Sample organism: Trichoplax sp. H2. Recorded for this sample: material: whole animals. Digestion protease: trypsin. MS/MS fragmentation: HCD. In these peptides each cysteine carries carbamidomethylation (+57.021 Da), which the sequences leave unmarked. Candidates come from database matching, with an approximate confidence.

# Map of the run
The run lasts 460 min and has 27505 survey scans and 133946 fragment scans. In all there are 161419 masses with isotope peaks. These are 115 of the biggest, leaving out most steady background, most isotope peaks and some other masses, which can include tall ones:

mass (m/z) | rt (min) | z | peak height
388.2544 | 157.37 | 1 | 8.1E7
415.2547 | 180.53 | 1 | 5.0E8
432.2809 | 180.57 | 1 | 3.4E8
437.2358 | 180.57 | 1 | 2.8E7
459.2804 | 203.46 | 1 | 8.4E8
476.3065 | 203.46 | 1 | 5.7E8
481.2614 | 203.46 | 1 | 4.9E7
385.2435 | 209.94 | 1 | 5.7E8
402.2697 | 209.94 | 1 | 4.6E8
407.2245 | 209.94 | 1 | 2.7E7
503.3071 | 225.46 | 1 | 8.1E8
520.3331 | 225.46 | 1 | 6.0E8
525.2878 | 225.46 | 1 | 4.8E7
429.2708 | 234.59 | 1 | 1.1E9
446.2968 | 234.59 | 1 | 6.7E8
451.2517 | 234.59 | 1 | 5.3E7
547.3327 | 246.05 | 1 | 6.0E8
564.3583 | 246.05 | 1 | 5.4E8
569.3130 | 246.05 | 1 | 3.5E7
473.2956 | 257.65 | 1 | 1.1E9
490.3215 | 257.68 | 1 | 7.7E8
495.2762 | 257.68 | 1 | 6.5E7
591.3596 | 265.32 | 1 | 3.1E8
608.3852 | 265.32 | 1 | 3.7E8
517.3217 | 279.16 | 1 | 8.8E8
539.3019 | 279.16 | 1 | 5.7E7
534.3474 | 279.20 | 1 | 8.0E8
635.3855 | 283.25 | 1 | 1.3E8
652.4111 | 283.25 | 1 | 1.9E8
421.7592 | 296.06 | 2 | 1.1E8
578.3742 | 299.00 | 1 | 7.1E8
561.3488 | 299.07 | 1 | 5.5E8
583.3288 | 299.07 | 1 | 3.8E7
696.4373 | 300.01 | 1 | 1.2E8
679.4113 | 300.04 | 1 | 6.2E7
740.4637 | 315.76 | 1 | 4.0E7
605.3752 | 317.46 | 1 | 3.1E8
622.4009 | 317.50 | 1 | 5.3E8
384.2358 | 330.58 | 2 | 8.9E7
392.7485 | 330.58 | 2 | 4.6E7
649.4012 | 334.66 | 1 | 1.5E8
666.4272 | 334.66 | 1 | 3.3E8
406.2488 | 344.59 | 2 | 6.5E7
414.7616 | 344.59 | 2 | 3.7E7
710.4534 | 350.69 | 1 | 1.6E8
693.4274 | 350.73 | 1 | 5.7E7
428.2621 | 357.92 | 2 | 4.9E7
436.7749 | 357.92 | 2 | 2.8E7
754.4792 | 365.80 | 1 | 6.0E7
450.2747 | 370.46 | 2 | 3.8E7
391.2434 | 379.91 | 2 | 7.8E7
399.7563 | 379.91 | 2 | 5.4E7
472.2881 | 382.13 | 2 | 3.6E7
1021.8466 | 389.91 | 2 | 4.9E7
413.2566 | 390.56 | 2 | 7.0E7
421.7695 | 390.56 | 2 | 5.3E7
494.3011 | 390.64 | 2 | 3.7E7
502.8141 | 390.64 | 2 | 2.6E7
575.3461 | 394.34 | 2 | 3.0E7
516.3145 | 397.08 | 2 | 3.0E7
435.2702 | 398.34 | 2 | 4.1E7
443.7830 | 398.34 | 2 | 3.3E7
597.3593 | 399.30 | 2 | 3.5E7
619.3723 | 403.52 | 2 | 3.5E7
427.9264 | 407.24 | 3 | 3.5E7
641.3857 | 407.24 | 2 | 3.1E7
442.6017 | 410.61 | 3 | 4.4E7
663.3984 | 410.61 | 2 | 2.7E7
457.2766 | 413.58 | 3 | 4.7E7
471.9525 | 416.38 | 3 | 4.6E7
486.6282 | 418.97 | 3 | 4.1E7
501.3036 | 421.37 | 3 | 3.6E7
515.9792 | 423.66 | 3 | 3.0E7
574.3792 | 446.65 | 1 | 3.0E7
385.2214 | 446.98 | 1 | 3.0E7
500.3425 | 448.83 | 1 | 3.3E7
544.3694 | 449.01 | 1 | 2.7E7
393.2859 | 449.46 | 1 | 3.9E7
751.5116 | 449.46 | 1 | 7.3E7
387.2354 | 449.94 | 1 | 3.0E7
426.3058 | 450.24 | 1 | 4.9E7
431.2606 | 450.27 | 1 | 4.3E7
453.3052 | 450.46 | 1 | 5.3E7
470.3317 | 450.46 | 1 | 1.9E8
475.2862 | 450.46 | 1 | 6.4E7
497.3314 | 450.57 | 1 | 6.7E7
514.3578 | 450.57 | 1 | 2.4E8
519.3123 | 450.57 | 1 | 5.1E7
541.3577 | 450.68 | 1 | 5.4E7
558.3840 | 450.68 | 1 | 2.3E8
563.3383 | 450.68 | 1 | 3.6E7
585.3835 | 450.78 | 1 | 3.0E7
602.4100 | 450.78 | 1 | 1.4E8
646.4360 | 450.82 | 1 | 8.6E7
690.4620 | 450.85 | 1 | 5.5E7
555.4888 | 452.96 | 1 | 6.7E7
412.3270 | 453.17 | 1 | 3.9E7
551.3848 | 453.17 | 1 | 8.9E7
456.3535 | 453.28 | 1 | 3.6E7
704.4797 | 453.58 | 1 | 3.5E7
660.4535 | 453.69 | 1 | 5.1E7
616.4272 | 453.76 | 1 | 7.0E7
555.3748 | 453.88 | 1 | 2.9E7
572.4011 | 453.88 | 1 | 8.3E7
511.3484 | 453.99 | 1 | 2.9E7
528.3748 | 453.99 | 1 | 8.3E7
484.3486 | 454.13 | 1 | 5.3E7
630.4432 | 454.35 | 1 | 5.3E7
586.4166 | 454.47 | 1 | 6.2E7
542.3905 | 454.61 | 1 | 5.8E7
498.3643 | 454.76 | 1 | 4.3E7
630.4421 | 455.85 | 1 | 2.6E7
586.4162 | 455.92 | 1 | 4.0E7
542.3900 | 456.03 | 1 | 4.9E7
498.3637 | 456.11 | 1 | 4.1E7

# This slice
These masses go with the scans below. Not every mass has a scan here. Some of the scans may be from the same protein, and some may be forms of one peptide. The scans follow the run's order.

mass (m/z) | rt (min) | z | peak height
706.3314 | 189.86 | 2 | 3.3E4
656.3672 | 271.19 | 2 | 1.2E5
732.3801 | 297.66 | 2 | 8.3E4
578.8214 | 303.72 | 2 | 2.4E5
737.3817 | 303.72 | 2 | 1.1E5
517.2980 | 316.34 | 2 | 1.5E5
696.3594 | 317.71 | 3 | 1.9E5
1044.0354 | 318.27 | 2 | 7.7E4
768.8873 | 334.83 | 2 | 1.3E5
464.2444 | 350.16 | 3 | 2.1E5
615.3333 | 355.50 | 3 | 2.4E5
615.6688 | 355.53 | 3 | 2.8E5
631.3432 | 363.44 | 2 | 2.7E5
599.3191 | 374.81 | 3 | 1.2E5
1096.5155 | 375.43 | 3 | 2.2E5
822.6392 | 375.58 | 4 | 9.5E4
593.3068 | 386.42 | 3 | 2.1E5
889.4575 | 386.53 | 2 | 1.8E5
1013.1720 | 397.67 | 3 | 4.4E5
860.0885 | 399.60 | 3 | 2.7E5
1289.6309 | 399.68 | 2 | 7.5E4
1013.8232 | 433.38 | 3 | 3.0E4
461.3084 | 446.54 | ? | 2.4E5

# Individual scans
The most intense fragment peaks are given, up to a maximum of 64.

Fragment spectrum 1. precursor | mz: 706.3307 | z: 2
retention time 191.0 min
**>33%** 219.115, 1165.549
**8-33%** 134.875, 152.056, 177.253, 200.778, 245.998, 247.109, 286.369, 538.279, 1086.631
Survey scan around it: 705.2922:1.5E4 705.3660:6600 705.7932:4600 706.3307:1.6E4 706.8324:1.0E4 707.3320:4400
What each peak is: 219.115 (a2), 1165.549 (y12), 247.109 (b2)
Match: M[+15.9949]VSDATGQM[+15.9949]VAAAK
Confidence: 60%
Alternatives: another sequence or form (40%)

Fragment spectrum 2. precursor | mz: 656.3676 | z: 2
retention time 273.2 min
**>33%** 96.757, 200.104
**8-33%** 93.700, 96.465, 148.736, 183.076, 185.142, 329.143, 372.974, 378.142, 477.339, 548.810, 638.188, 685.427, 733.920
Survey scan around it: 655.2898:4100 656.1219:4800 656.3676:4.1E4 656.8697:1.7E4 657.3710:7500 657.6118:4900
What each peak is: 200.104 (b2), 685.427 (y7), 329.143 (b3), 183.076 (b2-NH3)
Match: AQEAQVPIVTAGK
Confidence: 90%

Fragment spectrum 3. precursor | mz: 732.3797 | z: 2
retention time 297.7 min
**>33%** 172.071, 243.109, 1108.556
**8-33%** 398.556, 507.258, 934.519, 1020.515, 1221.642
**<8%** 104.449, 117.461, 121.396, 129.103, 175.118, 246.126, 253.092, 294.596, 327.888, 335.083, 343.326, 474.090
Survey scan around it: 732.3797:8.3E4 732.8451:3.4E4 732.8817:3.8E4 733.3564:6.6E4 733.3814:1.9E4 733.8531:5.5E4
What each peak is: 243.109 (b3), 1108.556 (y10), 172.071 (b2), 507.258 (y4), 1221.642 (y11), 934.519 (y8), 129.103 (y1-H2O)
Match: NGAISSSQLVTCVK
Confidence: 90%

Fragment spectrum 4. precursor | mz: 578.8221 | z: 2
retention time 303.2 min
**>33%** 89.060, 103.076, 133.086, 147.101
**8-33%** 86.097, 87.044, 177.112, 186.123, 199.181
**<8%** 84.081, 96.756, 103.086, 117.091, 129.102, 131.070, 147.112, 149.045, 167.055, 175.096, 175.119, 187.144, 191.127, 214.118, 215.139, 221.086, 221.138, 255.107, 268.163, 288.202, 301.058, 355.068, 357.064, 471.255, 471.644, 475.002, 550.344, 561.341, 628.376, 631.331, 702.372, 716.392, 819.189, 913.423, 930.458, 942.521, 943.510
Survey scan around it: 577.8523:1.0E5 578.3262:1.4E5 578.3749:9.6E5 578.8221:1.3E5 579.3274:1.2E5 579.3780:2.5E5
What each peak is: 86.097 (Imm-L/I), 199.181 (a2), 175.119 (y1), 930.458 (y8), 288.202 (y2), 631.331 (y5), 702.372 (y6), 913.423 (y8-NH3)
Match: IINNADEVLR
Confidence: 90%

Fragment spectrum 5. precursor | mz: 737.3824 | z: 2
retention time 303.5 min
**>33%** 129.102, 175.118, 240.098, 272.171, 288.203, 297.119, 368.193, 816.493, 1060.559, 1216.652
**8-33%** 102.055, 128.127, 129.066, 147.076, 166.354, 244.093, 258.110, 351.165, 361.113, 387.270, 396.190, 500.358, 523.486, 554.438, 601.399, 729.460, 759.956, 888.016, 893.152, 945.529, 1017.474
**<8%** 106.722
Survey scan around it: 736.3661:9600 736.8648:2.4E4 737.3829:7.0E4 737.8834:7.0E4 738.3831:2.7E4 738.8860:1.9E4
What each peak is: 1060.559 (y9), 240.098 (b2-H2O), 816.493 (y7), 297.119 (b3-H2O), 1216.652 (y11), 288.203 (y2), 175.118 (y1), 729.460 (y6), 945.529 (y8), 601.399 (y5), 396.190 (b4-H2O), 102.055 (a1), 387.270 (y3), 500.358 (y4), 258.110 (b2)
Match: EQGVDESQTLVLR
Confidence: 99%

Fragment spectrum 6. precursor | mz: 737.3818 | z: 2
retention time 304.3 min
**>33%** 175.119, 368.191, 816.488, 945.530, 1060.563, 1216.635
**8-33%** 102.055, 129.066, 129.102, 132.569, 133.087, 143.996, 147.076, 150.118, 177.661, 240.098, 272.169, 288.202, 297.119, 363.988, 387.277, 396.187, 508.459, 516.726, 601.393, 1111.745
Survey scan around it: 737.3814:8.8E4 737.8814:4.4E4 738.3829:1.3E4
Same precursor as scan 5. Shared peaks include scan 5's y1, y2, y3, y5, y7, y8, y9 and y11.
What each peak is: 1060.563 (y9), 816.488 (y7), 1216.635 (y11), 945.530 (y8), 175.119 (y1), 297.119 (b3-H2O), 288.202 (y2), 601.393 (y5), 240.098 (b2-H2O), 396.187 (b4-H2O), 102.055 (a1), 387.277 (y3)
Match: EQGVDESQTLVLR
Confidence: 99%

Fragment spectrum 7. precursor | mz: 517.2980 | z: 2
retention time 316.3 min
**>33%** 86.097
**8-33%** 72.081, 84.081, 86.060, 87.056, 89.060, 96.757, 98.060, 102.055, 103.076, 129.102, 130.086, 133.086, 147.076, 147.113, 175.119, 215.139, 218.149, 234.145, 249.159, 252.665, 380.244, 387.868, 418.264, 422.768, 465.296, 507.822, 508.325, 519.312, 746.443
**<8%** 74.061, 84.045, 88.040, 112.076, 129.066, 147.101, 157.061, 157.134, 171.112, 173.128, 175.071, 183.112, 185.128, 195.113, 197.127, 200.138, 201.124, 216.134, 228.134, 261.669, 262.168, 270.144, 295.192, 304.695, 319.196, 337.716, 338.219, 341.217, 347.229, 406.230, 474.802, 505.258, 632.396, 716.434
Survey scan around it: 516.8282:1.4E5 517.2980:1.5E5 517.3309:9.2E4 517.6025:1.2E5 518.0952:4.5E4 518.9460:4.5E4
What each peak is: 86.097 (Imm-L/I), 129.102 (y1-H2O), 147.113 (y1), 746.443 (y7), 84.081 (Imm-K-NH3), 147.076 (a2), 87.056 (Imm-N), 130.086 (y1-NH3), 519.312 (y5), 218.149 (y2), 175.071 (b2), 200.138 (y2-H2O), 201.124 (y2-NH3), 406.230 (y4), 157.061 (b2-H2O), 270.144 (b3-H2O), 632.396 (y6), 74.061 (Imm-T), 319.196 (y3), 341.217 (int INL)
Match: SSINLLSTAK
Confidence: 99%

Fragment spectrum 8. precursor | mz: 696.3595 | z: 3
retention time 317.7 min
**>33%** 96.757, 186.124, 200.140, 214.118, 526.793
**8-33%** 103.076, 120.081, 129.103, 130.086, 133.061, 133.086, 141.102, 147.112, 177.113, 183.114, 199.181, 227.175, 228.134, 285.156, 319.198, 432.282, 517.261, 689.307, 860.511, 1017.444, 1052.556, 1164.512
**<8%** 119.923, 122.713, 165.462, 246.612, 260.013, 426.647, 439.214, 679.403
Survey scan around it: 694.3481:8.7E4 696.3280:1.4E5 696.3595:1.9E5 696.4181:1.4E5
What each peak is: 200.140 (y2-H2O), 186.124 (a2), 214.118 (b2), 129.103 (y1-H2O), 319.198 (y3), 285.156 (b3), 147.112 (y1), 130.086 (y1-NH3), 860.511 (y8), 432.282 (y4)
Match: NVASNSNDPSLQDTVIITAK
Confidence: 90%

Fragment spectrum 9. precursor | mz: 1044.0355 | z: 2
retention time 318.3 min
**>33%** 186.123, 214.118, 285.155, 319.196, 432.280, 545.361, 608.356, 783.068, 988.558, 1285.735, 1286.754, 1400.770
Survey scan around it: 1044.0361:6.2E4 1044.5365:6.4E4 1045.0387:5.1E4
Same neutral mass as scan 8, in a different charge state. Shared peaks include that scan's b2, b3, y3 and y4.
What each peak is: 285.155 (b3), 319.196 (y3), 432.280 (y4), 214.118 (b2), 186.123 (a2), 1285.735 (y12), 1400.770 (y13), 988.558 (y9), 545.361 (y5)
Match: NVASNSNDPSLQDTVIITAK
Confidence: 90%

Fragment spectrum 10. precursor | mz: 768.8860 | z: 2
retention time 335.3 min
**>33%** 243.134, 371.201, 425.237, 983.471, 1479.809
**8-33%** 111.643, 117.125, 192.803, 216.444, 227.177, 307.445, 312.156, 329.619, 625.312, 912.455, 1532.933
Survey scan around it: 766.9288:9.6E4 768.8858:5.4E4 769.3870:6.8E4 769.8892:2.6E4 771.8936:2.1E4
What each peak is: 983.471 (y10), 371.201 (y3), 425.237 (b4), 625.312 (b6), 312.156 (b3), 912.455 (y9)
Match: [-17.0265]-QSLLEAANDAGIHSK
Confidence: 90%

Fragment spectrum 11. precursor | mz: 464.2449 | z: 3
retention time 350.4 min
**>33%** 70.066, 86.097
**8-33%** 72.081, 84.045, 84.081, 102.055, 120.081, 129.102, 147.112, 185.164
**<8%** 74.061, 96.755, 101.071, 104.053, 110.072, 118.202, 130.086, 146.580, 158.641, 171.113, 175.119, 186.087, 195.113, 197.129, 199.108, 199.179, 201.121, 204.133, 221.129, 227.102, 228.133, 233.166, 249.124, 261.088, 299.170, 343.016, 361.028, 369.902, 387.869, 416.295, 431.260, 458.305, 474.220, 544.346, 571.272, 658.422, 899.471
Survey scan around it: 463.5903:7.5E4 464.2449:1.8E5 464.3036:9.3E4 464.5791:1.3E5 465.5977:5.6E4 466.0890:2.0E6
What each peak is: 86.097 (Imm-L/I), 70.066 (Imm-P), 72.081 (Imm-V), 120.081 (Imm-F), 84.081 (Imm-K-NH3), 129.102 (y1-H2O), 147.112 (y1), 84.045 (Imm-E-H2O), 102.055 (Imm-E), 431.260 (y4), 171.113 (int AV), 130.086 (y1-NH3), 74.061 (y1^2), 474.220 (b4), 544.346 (y5), 228.133 (int IN), 571.272 (b5), 227.102 (int EP), 199.108 (b2-NH3), 299.170 (int INA), 186.087 (int NA)
Match: KSEEPEFINAVK
Confidence: 90%

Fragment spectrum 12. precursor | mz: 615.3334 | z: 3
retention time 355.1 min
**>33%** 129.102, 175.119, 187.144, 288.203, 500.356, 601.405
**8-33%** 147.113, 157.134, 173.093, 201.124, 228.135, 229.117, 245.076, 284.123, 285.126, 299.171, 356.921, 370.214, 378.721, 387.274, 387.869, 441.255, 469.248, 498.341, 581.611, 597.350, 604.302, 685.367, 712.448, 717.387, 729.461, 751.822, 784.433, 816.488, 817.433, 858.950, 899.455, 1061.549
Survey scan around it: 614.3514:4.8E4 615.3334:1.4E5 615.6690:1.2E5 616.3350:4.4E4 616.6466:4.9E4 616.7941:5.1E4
Compared with scan 5, the neutral mass is about 370.23 Da heavier. The peaks in common include that scan's y1, y2, y3, y4, y5, y6 and y7.
What each peak is: 601.405 (y5), 175.119 (y1), 500.356 (y4), 288.203 (y2), 187.144 (a2), 899.455 (b8), 816.488 (y7), 685.367 (b6), 245.076 (int DE), 387.274 (y3), 729.461 (y6), 784.433 (b7), 712.448 (y6-NH3)
Match: TLREQGVDESQTLVLR
Confidence: 99%

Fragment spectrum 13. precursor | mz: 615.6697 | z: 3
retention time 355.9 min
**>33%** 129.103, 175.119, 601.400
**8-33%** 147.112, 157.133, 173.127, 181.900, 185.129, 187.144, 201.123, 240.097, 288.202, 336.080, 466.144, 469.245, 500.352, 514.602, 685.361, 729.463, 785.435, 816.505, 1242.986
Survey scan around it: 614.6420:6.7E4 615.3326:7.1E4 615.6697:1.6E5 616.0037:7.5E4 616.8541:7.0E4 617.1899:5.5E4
What each peak is: 175.119 (y1), 601.400 (y5), 187.144 (a2), 288.202 (y2), 685.361 (b6), 500.352 (y4), 729.463 (y6)
Match: TLREQGVDESQTLVLR picked at isotope +1
Confidence: 90%

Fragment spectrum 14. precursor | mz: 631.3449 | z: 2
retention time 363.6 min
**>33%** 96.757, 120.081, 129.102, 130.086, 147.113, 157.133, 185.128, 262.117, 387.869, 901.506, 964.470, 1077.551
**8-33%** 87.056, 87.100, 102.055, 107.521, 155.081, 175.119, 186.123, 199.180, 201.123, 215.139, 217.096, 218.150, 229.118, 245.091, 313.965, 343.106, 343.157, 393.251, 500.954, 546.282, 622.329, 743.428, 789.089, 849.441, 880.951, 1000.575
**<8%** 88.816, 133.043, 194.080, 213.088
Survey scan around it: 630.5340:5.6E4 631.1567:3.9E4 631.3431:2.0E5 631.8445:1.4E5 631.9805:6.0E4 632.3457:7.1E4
What each peak is: 157.133 (a2), 185.128 (b2), 129.102 (y1-H2O), 120.081 (Imm-F), 147.113 (y1), 964.470 (y8), 130.086 (y1-NH3), 1077.551 (y9), 849.441 (y7), 87.056 (Imm-N), 393.251 (y3), 201.123 (int ID-CO), 229.118 (int ID), 622.329 (y5)
Match: IAIDNLNN[+0.9840]FVK
Confidence: 50%
Alternatives: IAIDNLN[+0.9840]NFVK (30%); IAIDN[+0.9840]LNNFVK (15%)
The peaks do not settle the modification site.

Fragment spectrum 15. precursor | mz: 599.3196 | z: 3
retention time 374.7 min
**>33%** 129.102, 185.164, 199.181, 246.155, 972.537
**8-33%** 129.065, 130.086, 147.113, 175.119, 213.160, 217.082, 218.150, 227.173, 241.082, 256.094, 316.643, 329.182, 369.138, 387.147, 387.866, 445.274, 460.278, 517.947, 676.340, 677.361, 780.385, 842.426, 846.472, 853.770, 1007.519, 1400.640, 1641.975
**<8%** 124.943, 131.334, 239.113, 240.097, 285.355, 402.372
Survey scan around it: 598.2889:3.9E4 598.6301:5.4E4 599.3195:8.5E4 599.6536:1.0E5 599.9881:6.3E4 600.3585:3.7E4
What each peak is: 199.181 (a2), 129.102 (y1-H2O), 147.113 (y1), 676.340 (y6), 227.173 (b2), 218.150 (y2), 130.086 (y1-NH3), 1007.519 (b10), 780.385 (b7), 677.361 (y13^2), 460.278 (y4), 329.182 (y3-H2O), 846.472 (y8)
Match: ILSEHAELGGLSELEAK
Confidence: 99%

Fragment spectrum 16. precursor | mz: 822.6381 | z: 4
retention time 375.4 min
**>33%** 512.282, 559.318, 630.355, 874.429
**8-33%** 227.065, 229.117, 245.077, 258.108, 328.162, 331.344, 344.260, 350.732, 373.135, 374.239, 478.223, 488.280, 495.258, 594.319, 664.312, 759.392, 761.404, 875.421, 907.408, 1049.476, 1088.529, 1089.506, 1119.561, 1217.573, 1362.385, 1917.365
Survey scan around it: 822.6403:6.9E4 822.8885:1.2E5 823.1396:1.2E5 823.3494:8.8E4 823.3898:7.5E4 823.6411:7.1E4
What each peak is: 874.429 (y8), 559.318 (y5), 512.282 (b5), 630.355 (y6), 373.135 (int QED), 245.077 (int DE), 759.392 (y7), 488.280 (y4), 1217.573 (y11), 1088.529 (y10), 229.117 (int DL), 495.258 (b5-NH3), 227.065 (int DE-H2O), 328.162 (int NNV), 258.108 (int QE), 594.319 (b6-NH3), 664.312 (y12-H2O^2), 374.239 (y3)
Match: AINNVVAACKNESVDEDLQEDVDEAANQVK
Confidence: 90%

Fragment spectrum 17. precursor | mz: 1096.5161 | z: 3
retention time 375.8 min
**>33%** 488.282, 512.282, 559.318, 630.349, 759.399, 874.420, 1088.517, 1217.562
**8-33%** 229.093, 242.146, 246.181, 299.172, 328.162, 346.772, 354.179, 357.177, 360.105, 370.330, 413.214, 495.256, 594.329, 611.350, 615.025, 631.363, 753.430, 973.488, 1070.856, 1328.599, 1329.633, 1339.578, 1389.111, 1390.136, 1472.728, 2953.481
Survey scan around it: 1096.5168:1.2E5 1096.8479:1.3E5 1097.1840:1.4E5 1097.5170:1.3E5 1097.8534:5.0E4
Same neutral mass as scan 16, in a different charge state and at about the same time. Shared peaks include scan 16's b5, y4, y5, y6, y7, y8, y10 and y11.
What each peak is: 1088.517 (y10), 512.282 (b5), 874.420 (y8), 488.282 (y4), 1217.562 (y11), 630.349 (y6), 559.318 (y5), 759.399 (y7), 1328.599 (y12-NH3), 246.181 (y2), 611.350 (b6), 973.488 (y9), 495.256 (b5-NH3), 229.093 (int NN), 413.214 (b4), 328.162 (int NNV), 357.177 (int DLQ), 753.430 (b8), 299.172 (b3), 360.105 (int DED), 594.329 (b6-NH3)
Match: AINNVVAACKNESVDEDLQEDVDEAANQVK
Confidence: 90%

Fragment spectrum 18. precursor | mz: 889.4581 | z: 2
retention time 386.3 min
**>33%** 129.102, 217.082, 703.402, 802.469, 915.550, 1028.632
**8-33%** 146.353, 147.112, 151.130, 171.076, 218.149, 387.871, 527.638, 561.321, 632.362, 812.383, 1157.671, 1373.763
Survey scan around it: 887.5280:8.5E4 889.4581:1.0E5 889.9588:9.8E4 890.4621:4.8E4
What each peak is: 703.402 (y7), 802.469 (y8), 915.550 (y9), 217.082 (b2), 1028.632 (y10), 129.102 (y1-H2O), 147.112 (y1), 1157.671 (y11), 1373.763 (y13), 632.362 (y6), 561.321 (y5), 218.149 (y2)
Match: TDSTSEELLVAATEIAK
Confidence: 99%

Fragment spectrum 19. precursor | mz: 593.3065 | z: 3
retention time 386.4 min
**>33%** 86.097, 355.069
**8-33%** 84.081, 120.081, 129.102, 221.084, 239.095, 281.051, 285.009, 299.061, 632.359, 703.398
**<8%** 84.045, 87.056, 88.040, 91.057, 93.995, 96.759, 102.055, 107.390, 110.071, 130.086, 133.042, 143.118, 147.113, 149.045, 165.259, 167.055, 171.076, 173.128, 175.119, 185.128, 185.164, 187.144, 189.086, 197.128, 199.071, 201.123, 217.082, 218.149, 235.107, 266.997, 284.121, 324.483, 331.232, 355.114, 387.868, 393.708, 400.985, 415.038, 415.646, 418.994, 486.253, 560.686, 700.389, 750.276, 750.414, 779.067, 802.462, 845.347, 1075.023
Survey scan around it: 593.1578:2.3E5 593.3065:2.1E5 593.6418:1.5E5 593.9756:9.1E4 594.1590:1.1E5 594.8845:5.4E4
The same neutral mass as scan 18, at another charge and at about the same time. The peaks in common include scan 18's b2, y1, y2, y6, y7 and y8.
What each peak is: 86.097 (Imm-L/I), 703.398 (y7), 129.102 (y1-H2O), 84.081 (Imm-K-NH3), 632.359 (y6), 802.462 (y8), 84.045 (Imm-E-H2O), 217.082 (b2), 130.086 (y1-NH3), 102.055 (Imm-E), 147.113 (y1), 218.149 (y2), 189.086 (a2), 199.071 (b2-H2O), 331.232 (y3), 750.276 (b7), 201.123 (y2-NH3), 845.347 (b8-H2O), 88.040 (Imm-D)
Match: TDSTSEELLVAATEIAK
Confidence: 99%

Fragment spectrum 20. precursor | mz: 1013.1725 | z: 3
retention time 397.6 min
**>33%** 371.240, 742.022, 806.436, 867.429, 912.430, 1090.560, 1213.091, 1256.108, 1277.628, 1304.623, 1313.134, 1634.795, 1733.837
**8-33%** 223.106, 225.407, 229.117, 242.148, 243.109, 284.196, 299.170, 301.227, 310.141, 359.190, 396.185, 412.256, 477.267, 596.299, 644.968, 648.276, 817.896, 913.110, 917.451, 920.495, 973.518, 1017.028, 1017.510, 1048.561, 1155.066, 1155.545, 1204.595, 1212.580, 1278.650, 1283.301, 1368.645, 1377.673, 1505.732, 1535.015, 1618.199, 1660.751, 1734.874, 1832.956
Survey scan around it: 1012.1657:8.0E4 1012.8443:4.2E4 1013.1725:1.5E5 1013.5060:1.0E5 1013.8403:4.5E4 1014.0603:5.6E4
What each peak is: 1313.134 (y23^2), 1277.628 (y11), 806.436 (y7), 1733.837 (y15), 1090.560 (y19^2), 1213.091 (y21^2 iso1), 1256.108 (y22^2), 867.429 (y15^2), 1634.795 (y14), 1304.623 (y23-NH3^2), 284.196 (b3), 1048.561 (y9), 1368.645 (y24-NH3^2), 817.896 (y14^2), 477.267 (y4), 242.148 (int IQ), 596.299 (b6-NH3), 1204.595 (b11), 359.190 (y3-NH3), 1212.580 (y21^2), 1017.028 (y18^2), 973.518 (y17^2), 299.170 (int GIQ), 412.256 (b4), 229.117 (int VE), 243.109 (int QN), 1505.732 (y13), 1832.956 (y16), 1155.066 (y20^2)
Match: LGIQNSDEFSLVVEEVNDEISNKTQTK picked at isotope +1
Confidence: 99%

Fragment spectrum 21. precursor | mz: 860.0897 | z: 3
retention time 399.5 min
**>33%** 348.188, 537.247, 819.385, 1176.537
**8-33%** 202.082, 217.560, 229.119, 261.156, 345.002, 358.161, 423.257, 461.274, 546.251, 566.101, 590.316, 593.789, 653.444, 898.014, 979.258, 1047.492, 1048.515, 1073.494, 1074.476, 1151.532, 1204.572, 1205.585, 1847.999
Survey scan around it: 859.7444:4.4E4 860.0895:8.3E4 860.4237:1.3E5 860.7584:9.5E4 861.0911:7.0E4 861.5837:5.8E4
What each peak is: 348.188 (y3), 819.385 (y7), 1176.537 (y10), 1047.492 (y9), 1073.494 (b10-H2O), 461.274 (y4), 1205.585 (b11 iso1), 261.156 (y2), 229.119 (int VE), 1204.572 (b11), 590.316 (y5), 1074.476 (b10-NH3), 358.161 (int VEE), 202.082 (int NS)
Match: LGIQNSDEFSLVVEEVNDEISNK
Confidence: 90%

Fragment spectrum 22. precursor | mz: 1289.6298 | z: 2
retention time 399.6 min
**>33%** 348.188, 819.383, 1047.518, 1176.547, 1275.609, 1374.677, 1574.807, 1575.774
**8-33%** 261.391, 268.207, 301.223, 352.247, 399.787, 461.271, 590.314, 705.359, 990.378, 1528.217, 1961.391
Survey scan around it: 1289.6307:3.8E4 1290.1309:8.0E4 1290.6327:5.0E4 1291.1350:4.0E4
The same neutral mass as scan 21, at another charge and at about the same time. The peaks in common include scan 21's y3, y4, y5, y7 and y10.
What each peak is: 1275.609 (y11), 348.188 (y3), 1574.807 (y14), 819.383 (y7), 1374.677 (y12), 1176.547 (y10), 590.314 (y5), 461.271 (y4)
Match: LGIQNSDEFSLVVEEVNDEISNK
Confidence: 90%

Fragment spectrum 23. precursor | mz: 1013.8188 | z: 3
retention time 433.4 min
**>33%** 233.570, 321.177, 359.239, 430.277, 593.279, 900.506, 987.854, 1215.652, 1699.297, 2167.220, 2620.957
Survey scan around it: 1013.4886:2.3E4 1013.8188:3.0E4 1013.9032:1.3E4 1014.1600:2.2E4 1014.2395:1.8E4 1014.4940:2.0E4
What each peak is: 430.277 (y4), 1215.652 (y11), 900.506 (y8), 359.239 (y3)
Match: ASEVCGSVEM[+15.9949]DTTLEVVDSLIEDLAAIR picked at isotope +1
Confidence: 60%
Alternatives: another sequence or form (40%)

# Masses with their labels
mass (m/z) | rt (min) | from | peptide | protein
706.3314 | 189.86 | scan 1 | M[+15.9949]VSDATGQM[+15.9949]VAAAK (uncertain) | FERM domain-containing protein (B3RHY4), if the peptide is right
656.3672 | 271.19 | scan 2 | AQEAQVPIVTAGK | FERM domain-containing protein (B3RHY4)
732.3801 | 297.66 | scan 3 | NGAISSSQLVTCVK | FERM domain-containing protein (B3RHY4)
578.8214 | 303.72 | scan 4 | IINNADEVLR | FERM domain-containing protein (B3RHY4)
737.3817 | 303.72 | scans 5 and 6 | EQGVDESQTLVLR | FERM domain-containing protein (B3RHY4)
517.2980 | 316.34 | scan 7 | SSINLLSTAK | FERM domain-containing protein (B3RHY4)
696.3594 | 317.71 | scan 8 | NVASNSNDPSLQDTVIITAK | FERM domain-containing protein (B3RHY4)
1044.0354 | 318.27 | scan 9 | NVASNSNDPSLQDTVIITAK | FERM domain-containing protein (B3RHY4)
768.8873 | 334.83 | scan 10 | [-17.0265]-QSLLEAANDAGIHSK | FERM domain-containing protein (B3RHY4)
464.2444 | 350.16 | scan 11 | KSEEPEFINAVK | FERM domain-containing protein (B3RHY4)
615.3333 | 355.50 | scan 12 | TLREQGVDESQTLVLR | FERM domain-containing protein (B3RHY4)
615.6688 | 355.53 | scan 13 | TLREQGVDESQTLVLR picked at isotope +1 | FERM domain-containing protein (B3RHY4)
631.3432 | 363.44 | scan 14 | IAIDNLNN[+0.9840]FVK (site uncertain) | FERM domain-containing protein (B3RHY4)
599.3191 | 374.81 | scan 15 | ILSEHAELGGLSELEAK | FERM domain-containing protein (B3RHY4)
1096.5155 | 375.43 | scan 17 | AINNVVAACKNESVDEDLQEDVDEAANQVK | FERM domain-containing protein (B3RHY4)
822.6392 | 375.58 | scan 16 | AINNVVAACKNESVDEDLQEDVDEAANQVK | FERM domain-containing protein (B3RHY4)
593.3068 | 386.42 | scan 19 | TDSTSEELLVAATEIAK | FERM domain-containing protein (B3RHY4)
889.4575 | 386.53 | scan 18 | TDSTSEELLVAATEIAK | FERM domain-containing protein (B3RHY4)
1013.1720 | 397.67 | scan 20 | LGIQNSDEFSLVVEEVNDEISNKTQTK picked at isotope +1 | FERM domain-containing protein (B3RHY4)
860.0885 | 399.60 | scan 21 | LGIQNSDEFSLVVEEVNDEISNK | FERM domain-containing protein (B3RHY4)
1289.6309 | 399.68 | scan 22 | LGIQNSDEFSLVVEEVNDEISNK | FERM domain-containing protein (B3RHY4)
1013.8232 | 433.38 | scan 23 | ASEVCGSVEM[+15.9949]DTTLEVVDSLIEDLAAIR picked at isotope +1 (uncertain) | FERM domain-containing protein (B3RHY4), if the peptide is right
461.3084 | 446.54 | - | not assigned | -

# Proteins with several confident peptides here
- Scans 2, 3, 4, 5, 6, 7, 8, 9, 10, 11, 12, 13, 14, 15, 16, 17, 18, 19, 20, 21 and 22: 15 peptides of FERM domain-containing protein (TRIADDRAFT_19795, B3RHY4, Trichoplax adhaerens). These scans cover residues 101-127, 159-174, 260-276, 612-626, 665-698, 723-763, 1128-1137, 1292-1301, 1398-1409, 1466-1482 and 1574-1586 of its 2468 residues. Scans 1 and 23 may belong here too.